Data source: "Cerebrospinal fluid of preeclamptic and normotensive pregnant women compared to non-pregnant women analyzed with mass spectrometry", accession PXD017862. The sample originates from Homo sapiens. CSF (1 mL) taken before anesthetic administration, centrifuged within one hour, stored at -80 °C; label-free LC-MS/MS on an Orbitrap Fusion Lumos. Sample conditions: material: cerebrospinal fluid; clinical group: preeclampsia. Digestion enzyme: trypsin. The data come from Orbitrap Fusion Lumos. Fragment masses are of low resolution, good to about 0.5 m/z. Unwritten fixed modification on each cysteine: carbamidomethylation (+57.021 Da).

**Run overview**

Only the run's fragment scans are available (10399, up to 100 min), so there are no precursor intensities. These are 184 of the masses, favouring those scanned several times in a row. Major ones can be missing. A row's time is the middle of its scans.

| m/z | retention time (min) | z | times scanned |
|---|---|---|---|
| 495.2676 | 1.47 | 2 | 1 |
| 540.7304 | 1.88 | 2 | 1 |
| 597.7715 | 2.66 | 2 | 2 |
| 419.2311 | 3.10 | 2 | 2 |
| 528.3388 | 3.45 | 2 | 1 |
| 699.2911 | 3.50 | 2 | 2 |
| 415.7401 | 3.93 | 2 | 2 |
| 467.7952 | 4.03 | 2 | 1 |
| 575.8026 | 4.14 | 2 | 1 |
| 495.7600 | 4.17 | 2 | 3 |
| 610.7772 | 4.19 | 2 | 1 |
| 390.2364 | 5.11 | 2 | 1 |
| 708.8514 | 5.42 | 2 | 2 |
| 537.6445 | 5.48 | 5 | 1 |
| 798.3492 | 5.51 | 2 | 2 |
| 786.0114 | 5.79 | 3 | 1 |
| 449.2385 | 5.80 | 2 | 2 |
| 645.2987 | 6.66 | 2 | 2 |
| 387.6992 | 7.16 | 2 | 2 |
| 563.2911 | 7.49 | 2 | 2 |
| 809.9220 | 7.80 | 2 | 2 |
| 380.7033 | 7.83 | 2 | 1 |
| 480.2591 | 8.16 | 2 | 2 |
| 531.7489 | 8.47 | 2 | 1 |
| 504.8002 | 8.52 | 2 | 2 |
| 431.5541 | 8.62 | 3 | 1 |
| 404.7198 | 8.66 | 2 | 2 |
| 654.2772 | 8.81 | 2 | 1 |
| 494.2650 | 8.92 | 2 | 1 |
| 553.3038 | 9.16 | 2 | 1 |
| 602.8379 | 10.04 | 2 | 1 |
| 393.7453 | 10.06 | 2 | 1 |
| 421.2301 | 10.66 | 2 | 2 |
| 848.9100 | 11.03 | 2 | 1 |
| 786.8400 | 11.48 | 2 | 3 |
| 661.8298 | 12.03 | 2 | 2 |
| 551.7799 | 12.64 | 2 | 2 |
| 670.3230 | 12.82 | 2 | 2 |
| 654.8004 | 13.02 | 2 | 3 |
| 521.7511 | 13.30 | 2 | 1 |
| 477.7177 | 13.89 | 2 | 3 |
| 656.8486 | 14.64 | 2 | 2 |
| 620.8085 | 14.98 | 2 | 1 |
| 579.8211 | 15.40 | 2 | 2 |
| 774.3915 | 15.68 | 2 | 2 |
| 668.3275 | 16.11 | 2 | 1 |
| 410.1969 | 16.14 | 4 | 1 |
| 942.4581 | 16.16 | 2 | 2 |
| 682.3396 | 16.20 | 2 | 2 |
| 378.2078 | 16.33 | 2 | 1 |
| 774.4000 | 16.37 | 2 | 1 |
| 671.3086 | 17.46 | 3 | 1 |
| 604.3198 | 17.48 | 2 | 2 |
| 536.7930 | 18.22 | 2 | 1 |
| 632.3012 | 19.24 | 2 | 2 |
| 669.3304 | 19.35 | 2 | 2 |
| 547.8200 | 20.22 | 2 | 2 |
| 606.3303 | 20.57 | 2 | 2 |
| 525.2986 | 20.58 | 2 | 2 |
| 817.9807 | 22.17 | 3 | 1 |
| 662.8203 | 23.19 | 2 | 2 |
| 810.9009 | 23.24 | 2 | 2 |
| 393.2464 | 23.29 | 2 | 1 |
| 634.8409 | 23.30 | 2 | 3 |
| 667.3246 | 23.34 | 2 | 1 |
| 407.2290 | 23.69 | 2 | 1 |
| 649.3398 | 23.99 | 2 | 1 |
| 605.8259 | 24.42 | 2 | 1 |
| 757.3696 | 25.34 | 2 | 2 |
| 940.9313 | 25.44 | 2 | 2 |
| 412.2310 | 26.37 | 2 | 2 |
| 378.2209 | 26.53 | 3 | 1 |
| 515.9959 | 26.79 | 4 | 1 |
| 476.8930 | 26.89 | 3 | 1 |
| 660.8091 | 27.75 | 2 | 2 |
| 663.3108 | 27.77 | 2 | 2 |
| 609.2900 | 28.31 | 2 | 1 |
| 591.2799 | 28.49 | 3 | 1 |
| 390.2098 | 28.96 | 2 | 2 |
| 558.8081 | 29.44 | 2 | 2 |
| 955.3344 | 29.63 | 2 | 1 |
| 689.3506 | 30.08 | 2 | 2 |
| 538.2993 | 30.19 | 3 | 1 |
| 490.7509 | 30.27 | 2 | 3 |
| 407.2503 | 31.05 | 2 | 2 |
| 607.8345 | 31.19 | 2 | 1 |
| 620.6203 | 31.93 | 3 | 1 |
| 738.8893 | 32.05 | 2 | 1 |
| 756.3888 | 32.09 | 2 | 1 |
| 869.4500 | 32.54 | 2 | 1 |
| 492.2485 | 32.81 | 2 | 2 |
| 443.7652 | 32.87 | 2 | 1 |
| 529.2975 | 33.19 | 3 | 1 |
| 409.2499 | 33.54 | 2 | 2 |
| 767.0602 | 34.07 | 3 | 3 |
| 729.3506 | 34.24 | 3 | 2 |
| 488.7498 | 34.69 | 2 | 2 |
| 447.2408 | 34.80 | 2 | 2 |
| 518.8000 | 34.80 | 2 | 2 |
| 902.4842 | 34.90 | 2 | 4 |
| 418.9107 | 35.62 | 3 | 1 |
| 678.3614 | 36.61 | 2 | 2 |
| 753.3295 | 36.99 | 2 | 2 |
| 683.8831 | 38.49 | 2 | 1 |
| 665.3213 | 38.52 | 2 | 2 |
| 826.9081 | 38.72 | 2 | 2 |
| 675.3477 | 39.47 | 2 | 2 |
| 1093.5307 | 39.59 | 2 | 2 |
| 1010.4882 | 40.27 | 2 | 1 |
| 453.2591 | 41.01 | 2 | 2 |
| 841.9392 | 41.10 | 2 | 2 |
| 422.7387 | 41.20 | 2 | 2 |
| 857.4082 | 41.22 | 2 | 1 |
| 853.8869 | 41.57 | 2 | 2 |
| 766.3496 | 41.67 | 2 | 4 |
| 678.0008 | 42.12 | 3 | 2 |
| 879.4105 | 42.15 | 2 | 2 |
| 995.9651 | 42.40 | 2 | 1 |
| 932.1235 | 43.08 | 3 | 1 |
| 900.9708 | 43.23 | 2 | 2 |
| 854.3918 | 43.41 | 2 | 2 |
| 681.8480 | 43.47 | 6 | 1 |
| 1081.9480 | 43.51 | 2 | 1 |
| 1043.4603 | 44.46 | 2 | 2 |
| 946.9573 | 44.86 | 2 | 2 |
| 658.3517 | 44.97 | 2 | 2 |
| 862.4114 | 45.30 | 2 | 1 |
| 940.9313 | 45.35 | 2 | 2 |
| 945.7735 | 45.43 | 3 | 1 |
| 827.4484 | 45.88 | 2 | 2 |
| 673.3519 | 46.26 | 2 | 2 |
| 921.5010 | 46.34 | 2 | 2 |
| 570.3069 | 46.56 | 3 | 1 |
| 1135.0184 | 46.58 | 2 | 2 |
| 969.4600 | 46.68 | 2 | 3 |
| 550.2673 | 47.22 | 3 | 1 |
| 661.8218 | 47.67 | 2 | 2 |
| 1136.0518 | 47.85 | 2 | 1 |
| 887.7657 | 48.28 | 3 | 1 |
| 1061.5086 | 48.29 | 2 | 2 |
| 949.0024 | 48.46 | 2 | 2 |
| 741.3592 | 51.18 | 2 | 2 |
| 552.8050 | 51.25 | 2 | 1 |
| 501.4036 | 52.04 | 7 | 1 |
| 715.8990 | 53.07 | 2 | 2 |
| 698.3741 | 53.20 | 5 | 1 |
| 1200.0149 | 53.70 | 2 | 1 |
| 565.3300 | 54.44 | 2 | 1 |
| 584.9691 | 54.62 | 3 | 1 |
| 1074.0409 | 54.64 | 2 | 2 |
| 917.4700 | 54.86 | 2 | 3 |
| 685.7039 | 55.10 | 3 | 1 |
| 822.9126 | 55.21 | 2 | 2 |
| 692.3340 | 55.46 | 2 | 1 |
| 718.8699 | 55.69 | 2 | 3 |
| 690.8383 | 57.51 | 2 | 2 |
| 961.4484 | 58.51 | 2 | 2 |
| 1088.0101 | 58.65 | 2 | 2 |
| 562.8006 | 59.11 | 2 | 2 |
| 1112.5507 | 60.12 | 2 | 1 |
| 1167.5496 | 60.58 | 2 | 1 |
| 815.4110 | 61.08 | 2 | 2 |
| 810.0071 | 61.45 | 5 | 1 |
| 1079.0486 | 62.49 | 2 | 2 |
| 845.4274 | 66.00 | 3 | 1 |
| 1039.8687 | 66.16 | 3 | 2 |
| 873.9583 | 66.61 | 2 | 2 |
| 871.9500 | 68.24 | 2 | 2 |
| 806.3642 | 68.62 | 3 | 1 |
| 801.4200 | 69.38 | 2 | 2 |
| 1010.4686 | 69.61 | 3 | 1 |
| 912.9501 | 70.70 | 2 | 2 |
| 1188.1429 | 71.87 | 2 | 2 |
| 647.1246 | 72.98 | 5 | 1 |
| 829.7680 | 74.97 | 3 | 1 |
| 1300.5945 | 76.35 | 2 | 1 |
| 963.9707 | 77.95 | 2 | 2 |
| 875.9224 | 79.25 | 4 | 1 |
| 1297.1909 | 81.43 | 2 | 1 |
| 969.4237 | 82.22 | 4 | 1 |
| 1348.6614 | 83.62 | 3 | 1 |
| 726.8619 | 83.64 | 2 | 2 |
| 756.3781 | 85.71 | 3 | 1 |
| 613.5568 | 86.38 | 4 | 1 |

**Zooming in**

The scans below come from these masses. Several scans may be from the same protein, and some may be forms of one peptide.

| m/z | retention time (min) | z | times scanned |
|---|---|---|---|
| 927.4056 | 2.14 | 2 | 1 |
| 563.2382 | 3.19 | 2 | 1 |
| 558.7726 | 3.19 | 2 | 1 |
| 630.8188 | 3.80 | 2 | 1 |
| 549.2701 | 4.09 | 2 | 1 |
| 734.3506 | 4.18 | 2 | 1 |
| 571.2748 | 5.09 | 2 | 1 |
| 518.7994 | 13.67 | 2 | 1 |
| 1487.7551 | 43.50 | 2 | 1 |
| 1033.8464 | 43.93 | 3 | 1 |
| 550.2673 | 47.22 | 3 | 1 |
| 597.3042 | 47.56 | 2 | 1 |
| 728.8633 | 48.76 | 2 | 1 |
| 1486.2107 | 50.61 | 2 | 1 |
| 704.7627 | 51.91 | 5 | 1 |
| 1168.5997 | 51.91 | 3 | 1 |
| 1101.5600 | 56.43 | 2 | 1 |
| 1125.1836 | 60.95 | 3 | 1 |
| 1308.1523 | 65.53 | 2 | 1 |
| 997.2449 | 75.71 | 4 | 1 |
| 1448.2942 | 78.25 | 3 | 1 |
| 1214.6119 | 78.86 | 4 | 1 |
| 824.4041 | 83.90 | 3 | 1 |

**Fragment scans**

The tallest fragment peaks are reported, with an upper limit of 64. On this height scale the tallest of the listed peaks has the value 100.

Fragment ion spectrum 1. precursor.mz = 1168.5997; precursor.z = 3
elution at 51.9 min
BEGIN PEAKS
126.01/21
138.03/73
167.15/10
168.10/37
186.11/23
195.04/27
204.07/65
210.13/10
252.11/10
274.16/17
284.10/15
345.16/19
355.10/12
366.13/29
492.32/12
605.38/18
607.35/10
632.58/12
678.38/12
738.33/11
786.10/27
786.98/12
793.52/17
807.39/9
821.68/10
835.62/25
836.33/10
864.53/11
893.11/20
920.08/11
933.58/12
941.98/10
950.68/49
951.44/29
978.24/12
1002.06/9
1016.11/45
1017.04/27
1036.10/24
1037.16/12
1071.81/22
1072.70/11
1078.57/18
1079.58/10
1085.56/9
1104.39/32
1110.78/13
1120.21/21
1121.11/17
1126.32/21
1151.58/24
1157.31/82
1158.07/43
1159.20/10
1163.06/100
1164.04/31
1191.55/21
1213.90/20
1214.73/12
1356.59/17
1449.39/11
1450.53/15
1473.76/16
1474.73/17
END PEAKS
Fragment annotation: {"y2": 284.10, "y3": 355.10, "y4": 492.32, "y5": 605.38, "y7": 807.39, "y11": 1191.55, "y14": 1473.76, "y19++": 1036.10, "y20++": 1071.81, "y26++": 1356.59, "y28++": 1449.39, "y32+++": 1104.39, "b2": 195.04, "b3": 252.11, "b6": 607.35, "b7": 678.38, "b8": 793.52, "b9": 864.53, "b13++": 632.58, "b16++": 786.10, "b17++": 835.62, "b18++": 893.11, "b19++": 950.68, "b20++": 1016.11, "b23++": 1157.31, "b29++": 1450.53, "b33+++": 1120.21, "a2": 167.15, "y10 or b11": 1078.57, "y23++ or b24++": 1213.90, "y14 isotope": 1474.73}
Peptide: GHGKKVADALTNAVAHVDDMPNALSALSDLHAHK - 99%

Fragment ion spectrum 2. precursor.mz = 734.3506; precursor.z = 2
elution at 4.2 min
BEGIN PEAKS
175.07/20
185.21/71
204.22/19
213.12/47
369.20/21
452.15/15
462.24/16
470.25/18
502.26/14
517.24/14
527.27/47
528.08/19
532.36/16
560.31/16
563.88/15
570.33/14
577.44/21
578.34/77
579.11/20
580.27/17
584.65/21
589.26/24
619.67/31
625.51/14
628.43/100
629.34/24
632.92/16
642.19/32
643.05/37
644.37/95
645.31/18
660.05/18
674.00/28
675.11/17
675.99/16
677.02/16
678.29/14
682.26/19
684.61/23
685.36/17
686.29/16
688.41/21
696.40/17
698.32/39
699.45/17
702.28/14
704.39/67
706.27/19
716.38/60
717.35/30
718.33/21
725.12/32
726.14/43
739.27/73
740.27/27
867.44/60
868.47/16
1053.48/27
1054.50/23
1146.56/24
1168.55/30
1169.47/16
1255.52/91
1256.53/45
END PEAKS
Fragment annotation: {"y1": 175.07, "y3": 369.20, "y6": 682.26, "y7": 739.27, "y8": 867.44, "y10": 1053.48, "y10++": 527.27, "y11": 1168.55, "y11++": 584.65, "y12": 1255.52, "y12++": 628.43, "b2": 213.12, "a2": 185.21, "parent-H2O++": 725.12, "parent-NH3++": 726.14, "y7 isotope": 740.27, "y8 isotope": 868.47, "y10 isotope": 1054.50, "y11 isotope": 1169.47, "y12 isotope": 1256.53}
Peptide: VISDGEQGGQQGHR - 99%

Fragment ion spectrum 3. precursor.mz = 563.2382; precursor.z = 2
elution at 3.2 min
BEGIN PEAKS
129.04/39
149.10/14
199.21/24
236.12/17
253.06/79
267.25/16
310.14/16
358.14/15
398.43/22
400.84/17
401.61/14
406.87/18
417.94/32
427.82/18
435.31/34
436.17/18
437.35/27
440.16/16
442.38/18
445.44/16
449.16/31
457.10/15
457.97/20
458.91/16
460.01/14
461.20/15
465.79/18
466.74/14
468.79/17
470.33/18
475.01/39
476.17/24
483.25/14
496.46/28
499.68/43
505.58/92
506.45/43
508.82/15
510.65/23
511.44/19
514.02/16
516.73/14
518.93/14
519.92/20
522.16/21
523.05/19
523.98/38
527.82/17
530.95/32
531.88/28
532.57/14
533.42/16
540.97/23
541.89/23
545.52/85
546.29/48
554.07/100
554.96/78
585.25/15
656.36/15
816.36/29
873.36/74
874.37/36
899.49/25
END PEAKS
Fragment annotation: {"y4": 585.25, "y5": 656.36, "y6": 816.36, "y7": 873.36, "y7++": 437.35, "y8++": 505.58, "b2": 253.06, "b3": 310.14, "b5": 540.97, "parent-H2O++": 554.07, "y7 isotope": 874.37}
Peptide: DHGCAHICR - 99%

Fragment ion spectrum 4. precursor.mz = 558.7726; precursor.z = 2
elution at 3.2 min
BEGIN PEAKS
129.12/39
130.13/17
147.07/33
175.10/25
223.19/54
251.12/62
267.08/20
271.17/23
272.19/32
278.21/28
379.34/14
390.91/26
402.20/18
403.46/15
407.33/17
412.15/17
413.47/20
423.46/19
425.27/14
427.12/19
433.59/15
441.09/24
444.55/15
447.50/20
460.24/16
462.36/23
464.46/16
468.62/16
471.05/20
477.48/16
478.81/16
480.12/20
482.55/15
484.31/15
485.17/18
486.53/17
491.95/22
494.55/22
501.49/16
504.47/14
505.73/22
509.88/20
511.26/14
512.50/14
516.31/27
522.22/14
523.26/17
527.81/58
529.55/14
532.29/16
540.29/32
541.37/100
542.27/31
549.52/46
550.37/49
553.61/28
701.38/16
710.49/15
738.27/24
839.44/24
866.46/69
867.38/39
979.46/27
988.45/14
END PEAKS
Fragment annotation: {"y1": 147.07, "y2": 278.21, "y3": 407.33, "y4": 522.22, "y6": 738.27, "y7": 866.46, "y8": 979.46, "b2": 251.12, "b3": 379.34, "b7": 839.44, "y1-H2O": 129.12, "a2": 223.19, "parent-H2O++": 549.52, "y7 isotope": 867.38}
Peptide: HLKSEDEMK - 99%

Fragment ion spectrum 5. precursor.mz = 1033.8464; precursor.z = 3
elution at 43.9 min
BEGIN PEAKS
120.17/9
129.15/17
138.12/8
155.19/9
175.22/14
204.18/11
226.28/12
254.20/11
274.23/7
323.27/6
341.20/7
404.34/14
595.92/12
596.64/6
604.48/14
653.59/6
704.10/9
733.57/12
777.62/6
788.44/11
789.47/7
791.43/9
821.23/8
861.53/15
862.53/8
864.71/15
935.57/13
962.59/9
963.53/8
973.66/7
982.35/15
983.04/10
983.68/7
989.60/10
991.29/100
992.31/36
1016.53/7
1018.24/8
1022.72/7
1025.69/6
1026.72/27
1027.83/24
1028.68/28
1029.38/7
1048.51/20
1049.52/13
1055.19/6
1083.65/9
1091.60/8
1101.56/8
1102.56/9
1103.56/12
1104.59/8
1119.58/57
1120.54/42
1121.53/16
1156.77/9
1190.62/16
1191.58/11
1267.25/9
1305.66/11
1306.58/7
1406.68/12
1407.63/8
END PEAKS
Fragment annotation: {"y1": 175.22, "y3": 404.34, "y5": 604.48, "y6": 733.57, "y7": 861.53, "y8": 989.60, "y9": 1103.56, "y10": 1190.62, "y10++": 595.92, "y11": 1305.66, "y11++": 653.59, "y12": 1406.68, "y12++": 704.10, "y13++": 777.62, "y14++": 821.23, "y15++": 864.71, "y19++": 1026.72, "y21++": 1156.77, "b7": 788.44, "b8": 935.57, "b9": 1048.51, "b10": 1119.58, "b10-H2O": 1101.56, "b10-NH3": 1102.56, "a10": 1091.60, "y18++ or y27+++": 991.29, "F immonium": 120.17, "b7 isotope": 789.47, "y7 isotope": 862.53, "b9 isotope": 1049.52, "y9 isotope": 1104.59, "b10 isotope": 1120.54, "y10 isotope": 1191.58, "y11 isotope": 1306.58, "y12 isotope": 1407.63}
Peptide: KLSENTDFLAPGVSSFTDSNQQESITKR - 99%

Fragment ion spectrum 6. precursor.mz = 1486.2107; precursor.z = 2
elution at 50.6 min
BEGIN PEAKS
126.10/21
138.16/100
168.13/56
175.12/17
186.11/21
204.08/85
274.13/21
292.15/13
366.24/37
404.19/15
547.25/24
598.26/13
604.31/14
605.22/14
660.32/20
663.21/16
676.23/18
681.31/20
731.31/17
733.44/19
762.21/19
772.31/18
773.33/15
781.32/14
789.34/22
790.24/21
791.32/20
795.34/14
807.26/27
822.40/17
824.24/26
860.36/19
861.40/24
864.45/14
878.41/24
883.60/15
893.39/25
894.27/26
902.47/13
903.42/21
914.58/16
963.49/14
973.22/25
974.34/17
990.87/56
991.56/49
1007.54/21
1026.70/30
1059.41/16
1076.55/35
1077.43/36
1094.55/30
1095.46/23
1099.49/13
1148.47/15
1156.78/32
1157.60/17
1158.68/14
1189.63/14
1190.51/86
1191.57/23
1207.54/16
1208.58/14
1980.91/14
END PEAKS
Compared with scan 5, this peptide measures about 128.11 Da lighter. Recurring here: scan 5's y3, y5, y6, y7, y10, y15++, y19++ and y21++. Shifted by that mass: that scan's b7 to 660.32 (b6 here), b8 to 807.26 (b7 here), b10 to 991.56 (b9 here).
Fragment annotation: {"y1": 175.12, "y3": 404.19, "y5": 604.31, "y6": 733.44, "y7": 861.40, "y10": 1190.51, "y15++": 864.45, "y18": 1980.91, "y18++": 990.87, "y19++": 1026.70, "y21++": 1156.78, "b6": 660.32, "b7": 807.26, "b9": 991.56, "b7-H2O": 789.34, "b8-H2O": 902.47, "b8-NH3": 903.42, "b9-H2O": 973.22, "a9": 963.49, "y10 isotope": 1191.57}
Peptide: LSENTDFLAPGVSSFTDSNQQESITKR - 90%

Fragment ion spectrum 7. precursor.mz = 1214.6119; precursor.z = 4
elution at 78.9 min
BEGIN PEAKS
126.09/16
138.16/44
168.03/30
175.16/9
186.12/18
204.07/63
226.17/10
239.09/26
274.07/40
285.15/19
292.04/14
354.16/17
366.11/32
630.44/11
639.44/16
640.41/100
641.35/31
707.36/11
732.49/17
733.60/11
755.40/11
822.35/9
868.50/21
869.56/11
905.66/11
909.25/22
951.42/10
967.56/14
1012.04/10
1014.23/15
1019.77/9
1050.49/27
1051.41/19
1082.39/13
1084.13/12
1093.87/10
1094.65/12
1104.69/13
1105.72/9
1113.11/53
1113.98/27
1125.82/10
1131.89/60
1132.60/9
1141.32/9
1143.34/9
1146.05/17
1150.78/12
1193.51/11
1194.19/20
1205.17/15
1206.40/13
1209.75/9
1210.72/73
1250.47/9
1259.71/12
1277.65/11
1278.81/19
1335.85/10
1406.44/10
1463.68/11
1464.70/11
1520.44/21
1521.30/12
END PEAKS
Fragment annotation: {"y1": 175.16, "y5": 707.36, "y5++": 354.16, "y17++": 1019.77, "y30+++": 1194.19, "b19++": 1143.34, "y2-H2O": 285.15}
Peptide: FGQEQCVQWLHLLSLSVVCCIFITQPLMVCLM(ox)ALGFAWKR - 25% / FGQEQCVQWLHLLSLSVVCCIFITQPLM(ox)VCLMALGFAWKR - 20%
The doubt is over which residue is modified.

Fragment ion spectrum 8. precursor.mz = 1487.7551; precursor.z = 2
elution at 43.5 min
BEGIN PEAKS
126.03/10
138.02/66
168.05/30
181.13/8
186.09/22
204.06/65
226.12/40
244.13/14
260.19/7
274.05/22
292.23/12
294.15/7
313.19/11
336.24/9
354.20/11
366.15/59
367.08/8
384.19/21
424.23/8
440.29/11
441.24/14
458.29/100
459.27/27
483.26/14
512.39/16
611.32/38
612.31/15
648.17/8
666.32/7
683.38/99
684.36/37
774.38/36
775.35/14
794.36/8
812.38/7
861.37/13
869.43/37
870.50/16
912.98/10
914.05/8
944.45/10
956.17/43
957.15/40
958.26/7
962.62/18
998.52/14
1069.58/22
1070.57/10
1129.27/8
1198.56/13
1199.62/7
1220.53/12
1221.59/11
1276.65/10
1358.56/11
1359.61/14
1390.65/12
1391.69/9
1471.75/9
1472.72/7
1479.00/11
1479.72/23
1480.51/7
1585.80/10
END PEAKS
Fragment annotation: {"y2": 260.19, "y4": 458.29, "y6": 683.38, "y7": 812.38, "y8": 869.43, "y9": 998.52, "y10": 1069.58, "y11": 1198.56, "y12": 1358.56, "y13": 1471.75, "b2": 226.12, "b3": 354.20, "b4": 441.24, "b5": 512.39, "b6": 611.32, "b7": 774.38, "b8": 861.37, "b9": 962.62, "b12": 1220.53, "b14": 1390.65, "y4-H2O": 440.29, "y6-NH3": 666.32, "y7-H2O": 794.36, "b3-H2O": 336.24, "b4-NH3": 424.23, "b9-H2O": 944.45, "parent-H2O++": 1479.00, "parent-NH3++": 1479.72, "y4 isotope": 459.27, "b6 isotope": 612.31, "y6 isotope": 684.36, "b7 isotope": 775.35, "y8 isotope": 870.50, "y10 isotope": 1070.57, "y11 isotope": 1199.62, "b12 isotope": 1221.59, "b14 isotope": 1391.69, "y13 isotope": 1472.72}
Peptide: KPQSAVYSTGSNGILLCEAEGEPQPTIK - 90%

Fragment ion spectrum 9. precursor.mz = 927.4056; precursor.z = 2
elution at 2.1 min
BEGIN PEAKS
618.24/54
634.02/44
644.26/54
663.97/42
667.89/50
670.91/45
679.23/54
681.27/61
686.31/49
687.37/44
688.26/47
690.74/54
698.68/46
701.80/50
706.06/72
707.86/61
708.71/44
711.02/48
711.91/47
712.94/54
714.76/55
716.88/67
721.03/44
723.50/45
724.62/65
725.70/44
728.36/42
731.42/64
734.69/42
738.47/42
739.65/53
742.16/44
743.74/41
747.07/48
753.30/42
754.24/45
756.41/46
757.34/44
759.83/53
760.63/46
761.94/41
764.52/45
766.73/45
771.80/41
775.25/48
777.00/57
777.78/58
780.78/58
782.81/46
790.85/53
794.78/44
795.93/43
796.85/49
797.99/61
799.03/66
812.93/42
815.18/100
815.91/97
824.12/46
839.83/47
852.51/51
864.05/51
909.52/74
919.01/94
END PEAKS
Fragment annotation: {"y5": 618.24}
Peptide: SHHQDGSDNEEEVSKR - 90%

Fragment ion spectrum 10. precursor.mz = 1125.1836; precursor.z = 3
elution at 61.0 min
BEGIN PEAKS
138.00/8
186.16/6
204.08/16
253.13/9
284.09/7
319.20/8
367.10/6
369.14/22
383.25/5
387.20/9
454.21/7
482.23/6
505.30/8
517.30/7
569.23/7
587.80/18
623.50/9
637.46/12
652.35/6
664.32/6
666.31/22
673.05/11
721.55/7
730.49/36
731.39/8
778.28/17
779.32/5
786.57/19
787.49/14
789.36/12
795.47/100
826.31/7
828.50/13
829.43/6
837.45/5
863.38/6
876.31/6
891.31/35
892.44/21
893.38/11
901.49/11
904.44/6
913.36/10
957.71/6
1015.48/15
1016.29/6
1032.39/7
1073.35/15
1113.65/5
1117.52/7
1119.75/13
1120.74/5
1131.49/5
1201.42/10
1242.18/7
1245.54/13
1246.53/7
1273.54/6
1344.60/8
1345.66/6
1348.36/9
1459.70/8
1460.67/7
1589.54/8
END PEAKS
Fragment annotation: {"y2": 204.08, "y3": 319.20, "y4": 505.30, "y5": 652.35, "y6": 789.36, "y7": 904.44, "y8": 1032.39, "y9": 1131.49, "y10": 1245.54, "y10++": 623.50, "y12": 1459.70, "y22++": 1242.18, "b3": 367.10, "b5": 664.32, "b6": 778.28, "b7": 891.31, "b9": 1117.52, "b10++": 587.80, "b11": 1273.54, "b11++": 637.46, "b15++": 837.45, "y2-H2O": 186.16, "a7": 863.38, "b2 or y4++": 253.13, "b12++ or y11++": 673.05, "b13++ or y12++": 730.49, "b15-H2O++ or y22+++": 828.50, "b16++ or y15++": 901.49, "y17++ or b18++": 1015.48, "y11 or b12": 1344.60, "b6 isotope": 779.32, "b7 isotope": 892.44, "y10 isotope": 1246.53, "y12 isotope": 1460.67}
Peptide: DHNCHNLPEGVADLTQIDVNVQDHFWDGK - 99%

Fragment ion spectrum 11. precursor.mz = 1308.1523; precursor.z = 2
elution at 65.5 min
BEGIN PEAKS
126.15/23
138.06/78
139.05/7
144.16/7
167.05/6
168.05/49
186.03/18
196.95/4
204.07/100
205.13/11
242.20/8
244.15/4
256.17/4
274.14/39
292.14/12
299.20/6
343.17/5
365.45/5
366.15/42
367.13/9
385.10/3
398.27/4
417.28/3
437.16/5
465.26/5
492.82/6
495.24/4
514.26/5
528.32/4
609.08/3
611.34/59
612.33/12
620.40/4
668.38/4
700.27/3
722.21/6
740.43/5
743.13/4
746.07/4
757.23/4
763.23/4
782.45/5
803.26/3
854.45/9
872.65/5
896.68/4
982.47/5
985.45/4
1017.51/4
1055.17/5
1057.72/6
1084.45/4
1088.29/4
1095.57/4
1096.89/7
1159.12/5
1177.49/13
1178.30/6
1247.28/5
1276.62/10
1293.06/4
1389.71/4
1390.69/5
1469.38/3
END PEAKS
Fragment annotation: {"y4": 417.28, "y5": 514.26, "y6": 611.34, "y9": 1017.51, "y10": 1177.49, "y11": 1276.62, "y12": 1389.71, "y20++": 1159.12, "b2": 242.20, "b3": 299.20, "b4": 398.27, "y3-NH3": 343.17, "b8-NH3": 854.45, "b10-H2O": 1095.57, "y6 isotope": 612.33, "y10 isotope": 1178.30}
Peptide: LQGVEETNIELLVCNYEPPGNVK - 99%

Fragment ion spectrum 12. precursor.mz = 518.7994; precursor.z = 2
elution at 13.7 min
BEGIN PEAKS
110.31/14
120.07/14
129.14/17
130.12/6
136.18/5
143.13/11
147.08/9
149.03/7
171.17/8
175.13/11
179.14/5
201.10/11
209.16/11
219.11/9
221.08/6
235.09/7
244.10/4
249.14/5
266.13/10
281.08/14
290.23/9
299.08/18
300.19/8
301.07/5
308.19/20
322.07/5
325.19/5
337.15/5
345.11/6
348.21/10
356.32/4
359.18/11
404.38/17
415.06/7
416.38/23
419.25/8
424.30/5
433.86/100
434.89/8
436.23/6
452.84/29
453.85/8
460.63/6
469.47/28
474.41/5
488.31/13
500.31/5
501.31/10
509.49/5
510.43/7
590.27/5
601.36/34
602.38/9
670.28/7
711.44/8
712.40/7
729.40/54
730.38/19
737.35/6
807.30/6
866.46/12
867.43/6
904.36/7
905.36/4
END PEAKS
Fragment annotation: {"y1": 175.13, "y4": 488.31, "y5": 601.36, "y6": 729.40, "y7": 866.46, "y7++": 433.86, "b2": 171.17, "b3": 308.19, "b4": 436.23, "y6-H2O": 711.44, "b3-H2O": 290.23, "b4-NH3": 419.25, "a2": 143.13, "y6 isotope": 730.38, "y7 isotope": 867.43}
Peptide: LGHQLAEIR - 99%

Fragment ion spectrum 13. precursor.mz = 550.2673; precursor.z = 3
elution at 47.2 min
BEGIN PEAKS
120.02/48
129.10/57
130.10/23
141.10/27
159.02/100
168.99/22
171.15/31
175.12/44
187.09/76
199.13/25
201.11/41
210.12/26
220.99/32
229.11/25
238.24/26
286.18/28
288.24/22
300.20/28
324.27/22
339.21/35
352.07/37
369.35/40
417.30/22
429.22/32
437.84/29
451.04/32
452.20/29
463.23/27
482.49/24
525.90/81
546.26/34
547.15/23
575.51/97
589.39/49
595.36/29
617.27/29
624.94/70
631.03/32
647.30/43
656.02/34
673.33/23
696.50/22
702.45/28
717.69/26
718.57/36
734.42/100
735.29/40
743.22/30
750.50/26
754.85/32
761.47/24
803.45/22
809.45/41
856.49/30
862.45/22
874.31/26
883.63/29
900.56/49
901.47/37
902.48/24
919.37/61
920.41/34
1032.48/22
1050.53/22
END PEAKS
Fragment annotation: {"y1": 175.12, "y2": 288.24, "y3": 417.30, "y4": 546.26, "y6": 803.45, "y7": 874.31, "y7++": 437.84, "y11++": 696.50, "b5": 647.30, "b5++": 324.27, "b10++": 617.27}
Peptide: QEEEMKAKEEELR - 90%

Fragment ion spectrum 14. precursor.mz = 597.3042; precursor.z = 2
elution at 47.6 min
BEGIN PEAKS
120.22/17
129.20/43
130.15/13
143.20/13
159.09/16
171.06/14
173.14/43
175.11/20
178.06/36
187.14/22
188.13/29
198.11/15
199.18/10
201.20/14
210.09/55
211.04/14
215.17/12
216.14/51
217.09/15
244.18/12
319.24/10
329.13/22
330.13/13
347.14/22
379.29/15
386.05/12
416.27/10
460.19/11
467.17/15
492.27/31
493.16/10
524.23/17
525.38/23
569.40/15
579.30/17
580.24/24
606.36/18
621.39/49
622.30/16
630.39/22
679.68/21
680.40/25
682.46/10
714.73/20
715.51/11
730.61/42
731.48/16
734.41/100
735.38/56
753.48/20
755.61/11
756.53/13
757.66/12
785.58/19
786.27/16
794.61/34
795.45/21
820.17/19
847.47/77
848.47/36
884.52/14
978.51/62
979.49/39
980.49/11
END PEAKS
Fragment annotation: {"y3": 347.14, "y6": 734.41, "y8": 978.51, "b2": 216.14, "b3": 329.13, "b7": 847.47, "y1-H2O": 129.20, "b2-H2O": 198.11, "a2": 188.13, "b4 or y4": 460.19, "y6 isotope": 735.38, "b7 isotope": 848.47, "y8 isotope": 979.49}
Peptide: SQIMNCLLSK - 99%

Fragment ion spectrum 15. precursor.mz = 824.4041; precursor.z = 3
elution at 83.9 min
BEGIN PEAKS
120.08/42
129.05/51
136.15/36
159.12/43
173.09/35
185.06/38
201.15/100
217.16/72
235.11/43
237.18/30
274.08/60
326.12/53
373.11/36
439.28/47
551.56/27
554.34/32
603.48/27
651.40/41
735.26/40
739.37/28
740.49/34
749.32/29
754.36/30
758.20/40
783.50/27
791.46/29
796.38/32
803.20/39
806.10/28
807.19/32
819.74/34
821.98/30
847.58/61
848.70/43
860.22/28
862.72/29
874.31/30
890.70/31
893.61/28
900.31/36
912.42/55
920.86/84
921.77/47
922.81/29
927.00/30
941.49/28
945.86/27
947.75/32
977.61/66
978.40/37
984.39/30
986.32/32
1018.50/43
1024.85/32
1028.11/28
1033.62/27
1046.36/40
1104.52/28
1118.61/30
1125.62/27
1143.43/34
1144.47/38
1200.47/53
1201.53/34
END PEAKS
Fragment annotation: {"y2": 235.11, "b2": 274.08, "b3": 373.11, "b8": 984.39, "b10": 1200.47, "b13++": 758.20, "b14++": 807.19, "b16++": 920.86, "b17++": 977.61, "b13-H2O++": 749.32, "F immonium": 120.08, "W immonium": 159.12, "b10 isotope": 1201.53}
Peptide: SWVPHTFESELSDPVELLVAES - 90%

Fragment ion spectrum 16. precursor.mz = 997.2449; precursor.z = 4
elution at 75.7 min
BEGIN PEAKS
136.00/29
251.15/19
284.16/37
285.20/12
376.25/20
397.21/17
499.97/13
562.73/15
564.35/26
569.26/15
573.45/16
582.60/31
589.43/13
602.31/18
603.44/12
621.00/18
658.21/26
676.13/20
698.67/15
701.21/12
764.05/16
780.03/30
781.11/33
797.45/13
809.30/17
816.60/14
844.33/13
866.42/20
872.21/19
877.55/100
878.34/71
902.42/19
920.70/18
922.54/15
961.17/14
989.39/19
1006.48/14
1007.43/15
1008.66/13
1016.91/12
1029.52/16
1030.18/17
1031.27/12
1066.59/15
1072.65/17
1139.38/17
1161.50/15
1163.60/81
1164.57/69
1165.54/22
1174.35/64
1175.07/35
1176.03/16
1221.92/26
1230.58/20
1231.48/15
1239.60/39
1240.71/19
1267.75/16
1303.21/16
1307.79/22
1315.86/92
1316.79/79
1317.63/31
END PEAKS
Fragment annotation: {"y3": 376.25, "y5": 602.31, "y7": 844.33, "y9": 1072.65, "y17++": 961.17, "y21++": 1174.35, "y24++": 1315.86, "y24+++": 877.55, "b8": 676.13, "b11": 1007.43, "b8-H2O": 658.21, "b10-H2O": 902.42, "b11-H2O": 989.39, "b13-H2O": 1239.60, "y20++ or b23++": 1139.38, "Y immonium": 136.00, "b13-H2O isotope": 1240.71}
Peptide: SSGTGQGTPFSYSVPGQANEIVLLEAGHEPMELLINDK - 90%

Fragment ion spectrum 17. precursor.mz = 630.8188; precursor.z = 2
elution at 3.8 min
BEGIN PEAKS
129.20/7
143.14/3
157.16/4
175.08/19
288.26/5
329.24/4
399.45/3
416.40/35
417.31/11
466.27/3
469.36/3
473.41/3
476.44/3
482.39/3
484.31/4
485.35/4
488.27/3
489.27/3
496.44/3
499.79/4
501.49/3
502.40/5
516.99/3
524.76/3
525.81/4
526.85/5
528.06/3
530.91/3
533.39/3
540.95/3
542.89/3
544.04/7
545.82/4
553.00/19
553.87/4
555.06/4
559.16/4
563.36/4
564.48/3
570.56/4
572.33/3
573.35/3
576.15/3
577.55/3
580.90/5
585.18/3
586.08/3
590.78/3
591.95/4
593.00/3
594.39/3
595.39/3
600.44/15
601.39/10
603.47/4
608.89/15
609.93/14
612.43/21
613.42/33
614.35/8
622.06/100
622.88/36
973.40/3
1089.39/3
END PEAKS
Fragment annotation: {"y1": 175.08, "y2": 288.26, "y9++": 553.00, "b3": 329.24, "b5": 559.16, "b8": 973.40, "y1-H2O": 157.16, "a1": 129.20, "parent-H2O++": 622.06}
Peptide: RGDETREEIR - 99%

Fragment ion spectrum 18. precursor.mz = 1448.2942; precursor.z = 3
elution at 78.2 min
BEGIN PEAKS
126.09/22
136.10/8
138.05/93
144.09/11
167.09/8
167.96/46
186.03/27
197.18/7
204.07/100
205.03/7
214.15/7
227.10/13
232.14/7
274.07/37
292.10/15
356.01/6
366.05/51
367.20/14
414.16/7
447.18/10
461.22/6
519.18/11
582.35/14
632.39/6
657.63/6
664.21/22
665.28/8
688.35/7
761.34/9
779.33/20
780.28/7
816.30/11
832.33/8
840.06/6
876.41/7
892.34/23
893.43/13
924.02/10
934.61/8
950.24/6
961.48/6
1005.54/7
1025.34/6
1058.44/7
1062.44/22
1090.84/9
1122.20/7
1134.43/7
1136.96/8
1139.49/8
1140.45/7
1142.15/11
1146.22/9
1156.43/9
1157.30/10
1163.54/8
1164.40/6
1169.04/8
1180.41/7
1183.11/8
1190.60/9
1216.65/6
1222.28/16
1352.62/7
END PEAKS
Fragment annotation: {"y2": 232.14, "y4": 447.18, "y6": 664.21, "y7": 779.33, "y8": 892.34, "y9": 1005.54, "y10": 1062.44, "y20++": 1156.43, "b4": 461.22, "b7": 816.30, "b10": 1139.49, "y2-H2O": 214.15, "y7-H2O": 761.34, "Y immonium": 136.10, "y6 isotope": 665.28, "y7 isotope": 780.28, "y8 isotope": 893.43, "b10 isotope": 1140.45}
Peptide: SFPEPEEPPEGGSYAGSLAEPYEELEAEECGILDGCTNGR - 90%

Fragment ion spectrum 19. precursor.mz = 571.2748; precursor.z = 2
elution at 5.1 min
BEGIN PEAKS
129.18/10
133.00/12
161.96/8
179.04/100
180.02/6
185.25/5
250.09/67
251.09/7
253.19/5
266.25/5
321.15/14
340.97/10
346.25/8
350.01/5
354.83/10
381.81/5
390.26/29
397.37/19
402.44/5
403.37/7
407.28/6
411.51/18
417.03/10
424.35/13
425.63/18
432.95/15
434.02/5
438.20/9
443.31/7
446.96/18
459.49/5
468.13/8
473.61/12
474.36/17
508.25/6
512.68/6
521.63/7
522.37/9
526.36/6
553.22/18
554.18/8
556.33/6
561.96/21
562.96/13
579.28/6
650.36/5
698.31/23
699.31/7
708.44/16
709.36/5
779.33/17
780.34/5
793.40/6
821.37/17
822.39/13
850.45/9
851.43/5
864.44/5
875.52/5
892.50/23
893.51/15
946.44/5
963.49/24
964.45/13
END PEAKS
Fragment annotation: {"y1": 179.04, "y2": 250.09, "y3": 321.15, "b2": 266.25, "b4": 508.25, "b5": 579.28, "b6": 708.44, "b6++": 354.83, "b7": 821.37, "b8": 892.50, "b8++": 446.96, "b9": 963.49, "b8-NH3": 875.52, "b9-NH3": 946.44, "a7": 793.40, "a8": 864.44, "b6 isotope": 709.36, "b8 isotope": 893.51, "b9 isotope": 964.45}
Peptide: HKNQAEIAAC - 99%

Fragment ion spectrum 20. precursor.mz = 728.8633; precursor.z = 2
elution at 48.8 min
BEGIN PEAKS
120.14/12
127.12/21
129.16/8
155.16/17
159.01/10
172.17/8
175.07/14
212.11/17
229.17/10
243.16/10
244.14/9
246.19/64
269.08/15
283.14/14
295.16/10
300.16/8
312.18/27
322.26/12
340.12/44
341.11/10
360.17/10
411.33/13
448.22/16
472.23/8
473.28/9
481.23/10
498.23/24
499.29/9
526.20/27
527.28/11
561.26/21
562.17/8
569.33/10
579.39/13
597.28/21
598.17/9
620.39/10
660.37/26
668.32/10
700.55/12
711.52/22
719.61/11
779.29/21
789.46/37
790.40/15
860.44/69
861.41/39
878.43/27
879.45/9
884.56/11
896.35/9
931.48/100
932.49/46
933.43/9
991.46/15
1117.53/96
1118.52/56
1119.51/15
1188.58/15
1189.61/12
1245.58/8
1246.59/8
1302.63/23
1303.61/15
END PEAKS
Fragment annotation: nothing assigned
Peptide: none found

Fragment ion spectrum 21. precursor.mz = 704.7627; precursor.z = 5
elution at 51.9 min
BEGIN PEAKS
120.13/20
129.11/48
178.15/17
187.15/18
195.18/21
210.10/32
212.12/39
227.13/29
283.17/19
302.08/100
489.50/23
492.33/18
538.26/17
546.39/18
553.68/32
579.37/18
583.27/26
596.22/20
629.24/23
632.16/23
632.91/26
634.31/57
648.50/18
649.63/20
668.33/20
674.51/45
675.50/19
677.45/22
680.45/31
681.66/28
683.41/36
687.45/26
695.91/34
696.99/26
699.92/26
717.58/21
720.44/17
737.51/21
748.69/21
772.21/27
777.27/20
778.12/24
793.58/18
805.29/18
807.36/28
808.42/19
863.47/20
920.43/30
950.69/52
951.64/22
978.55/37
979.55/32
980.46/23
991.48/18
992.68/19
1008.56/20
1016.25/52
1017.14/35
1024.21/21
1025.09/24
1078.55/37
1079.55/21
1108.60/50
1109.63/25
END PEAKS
Against scan 1, this peptide measures about 16.00 Da heavier. The peaks in common include that scan's b2, b8, b19++, y4 and y7. Moved by the same mass, divided by the ion's charge: that scan's b20++ to 1024.21.
Fragment annotation: {"y4": 492.33, "y6": 720.44, "y7": 807.36, "y8": 920.43, "y9": 991.48, "y14++": 737.51, "b2": 195.18, "b8": 793.58, "b10++": 489.50, "b15++": 717.58, "b19++": 950.69, "b19+++": 634.31, "b20++": 1024.21, "b20+++": 683.41, "y1-H2O": 129.11, "y10 or b11": 1078.55, "y7 isotope": 808.42}
Peptide: GHGKKVADALTNAVAHVDDM(ox)PNALSALSDLHAHK - 99%

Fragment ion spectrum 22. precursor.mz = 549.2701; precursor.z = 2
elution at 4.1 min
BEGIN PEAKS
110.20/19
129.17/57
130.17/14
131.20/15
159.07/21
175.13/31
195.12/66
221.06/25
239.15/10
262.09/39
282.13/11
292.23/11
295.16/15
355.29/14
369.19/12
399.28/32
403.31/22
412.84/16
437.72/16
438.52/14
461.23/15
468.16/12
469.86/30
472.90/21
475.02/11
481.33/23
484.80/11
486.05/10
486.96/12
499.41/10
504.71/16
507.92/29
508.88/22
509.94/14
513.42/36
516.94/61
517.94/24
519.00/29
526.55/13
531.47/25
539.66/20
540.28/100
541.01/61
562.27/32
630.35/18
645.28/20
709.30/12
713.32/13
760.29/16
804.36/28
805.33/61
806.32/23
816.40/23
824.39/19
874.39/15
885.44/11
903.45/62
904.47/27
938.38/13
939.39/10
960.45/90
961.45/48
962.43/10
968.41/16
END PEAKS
Fragment annotation: {"y1": 175.13, "y6": 630.35, "y8": 816.40, "y9": 903.45, "y10": 960.45, "b2": 195.12, "b3": 282.13, "b5": 468.16, "b8": 713.32, "y9-H2O": 885.44, "parent-H2O++": 540.28, "y9 isotope": 904.47, "y10 isotope": 961.45}
Peptide: HGSGESSAPLR - 99%

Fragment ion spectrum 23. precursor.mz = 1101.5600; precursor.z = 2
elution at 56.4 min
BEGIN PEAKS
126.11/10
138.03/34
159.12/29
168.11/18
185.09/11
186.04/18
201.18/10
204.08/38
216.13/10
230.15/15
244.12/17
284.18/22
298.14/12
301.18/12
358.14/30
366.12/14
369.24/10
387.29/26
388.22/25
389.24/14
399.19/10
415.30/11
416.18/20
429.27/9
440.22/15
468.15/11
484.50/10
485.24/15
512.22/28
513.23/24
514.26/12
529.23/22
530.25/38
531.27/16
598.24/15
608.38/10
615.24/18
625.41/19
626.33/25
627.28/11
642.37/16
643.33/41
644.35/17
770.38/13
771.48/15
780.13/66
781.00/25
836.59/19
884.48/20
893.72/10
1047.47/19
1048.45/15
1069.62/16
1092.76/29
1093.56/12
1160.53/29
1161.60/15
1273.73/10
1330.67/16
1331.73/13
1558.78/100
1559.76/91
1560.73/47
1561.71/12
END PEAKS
Fragment annotation: {"y12++": 780.13, "b2": 186.04, "b4": 358.14, "b5": 429.27, "b6": 530.25, "b7": 643.33, "b8": 771.48, "b10": 1047.47, "b2-H2O": 168.11, "b6-H2O": 512.22, "b7-NH3": 626.33, "a7": 615.24, "parent-H2O++": 1092.76, "b6 isotope": 531.27, "b7-NH3 isotope": 627.28, "b7 isotope": 644.35, "b10 isotope": 1048.45}
Peptide: ANGDATLKFEPFVLHVQCR - 90%

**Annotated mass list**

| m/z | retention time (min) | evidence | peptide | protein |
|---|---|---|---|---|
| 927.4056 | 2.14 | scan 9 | SHHQDGSDNEEEVSKR | PENK |
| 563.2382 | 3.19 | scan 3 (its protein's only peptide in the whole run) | DHGCAHICR | SCUBE1 (rests on one peptide) |
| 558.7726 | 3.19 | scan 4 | HLKSEDEMK | MB |
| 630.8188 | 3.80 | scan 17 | RGDETREEIR | PSG9 |
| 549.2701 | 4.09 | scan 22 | HGSGESSAPLR | NEO1 |
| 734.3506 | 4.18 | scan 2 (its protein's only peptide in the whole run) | VISDGEQGGQQGHR | SLC38A10 (rests on one peptide) |
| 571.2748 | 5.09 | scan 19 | HKNQAEIAAC | PEBP4 |
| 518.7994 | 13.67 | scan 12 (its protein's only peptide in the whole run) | LGHQLAEIR | RTTN (rests on one peptide) |
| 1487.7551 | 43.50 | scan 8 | KPQSAVYSTGSNGILLCEAEGEPQPTIK | CHL1 |
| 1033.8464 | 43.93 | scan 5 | KLSENTDFLAPGVSSFTDSNQQESITKR | SPARCL1 |
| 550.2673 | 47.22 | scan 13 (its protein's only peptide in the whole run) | QEEEMKAKEEELR | MYH16 (rests on one peptide) |
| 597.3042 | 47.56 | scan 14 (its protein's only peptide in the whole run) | SQIMNCLLSK | GVINP1 (rests on one peptide) |
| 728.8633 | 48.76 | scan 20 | unknown | - |
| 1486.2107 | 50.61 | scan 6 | LSENTDFLAPGVSSFTDSNQQESITKR | SPARCL1 |
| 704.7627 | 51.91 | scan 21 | GHGKKVADALTNAVAHVDDM(ox)PNALSALSDLHAHK | HBA1 (or a close relative) |
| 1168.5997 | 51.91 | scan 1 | GHGKKVADALTNAVAHVDDMPNALSALSDLHAHK | HBA1 (or a close relative) |
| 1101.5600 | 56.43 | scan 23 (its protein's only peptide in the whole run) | ANGDATLKFEPFVLHVQCR | TYW3 (rests on one peptide) |
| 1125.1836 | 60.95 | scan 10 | DHNCHNLPEGVADLTQIDVNVQDHFWDGK | SCRG1 |
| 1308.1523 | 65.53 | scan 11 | LQGVEETNIELLVCNYEPPGNVK | PI16 |
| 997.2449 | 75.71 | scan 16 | SSGTGQGTPFSYSVPGQANEIVLLEAGHEPMELLINDK | NPTXR |
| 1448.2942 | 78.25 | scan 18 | SFPEPEEPPEGGSYAGSLAEPYEELEAEECGILDGCTNGR | LTBP4 |
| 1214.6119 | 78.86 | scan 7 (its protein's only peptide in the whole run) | FGQEQCVQWLHLLSLSVVCCIFITQPLMVCLM(ox)ALGFAWKR (only a guess) | PKD1L1, if the peptide is right (rests on one peptide) |
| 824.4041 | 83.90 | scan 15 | SWVPHTFESELSDPVELLVAES | A1BG |

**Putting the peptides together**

- Scans 5 and 6: 2 peptides of SPARC-like protein 1 (SPARCL1, Q14515). These scans cover residues 133-160 of its 664 residues.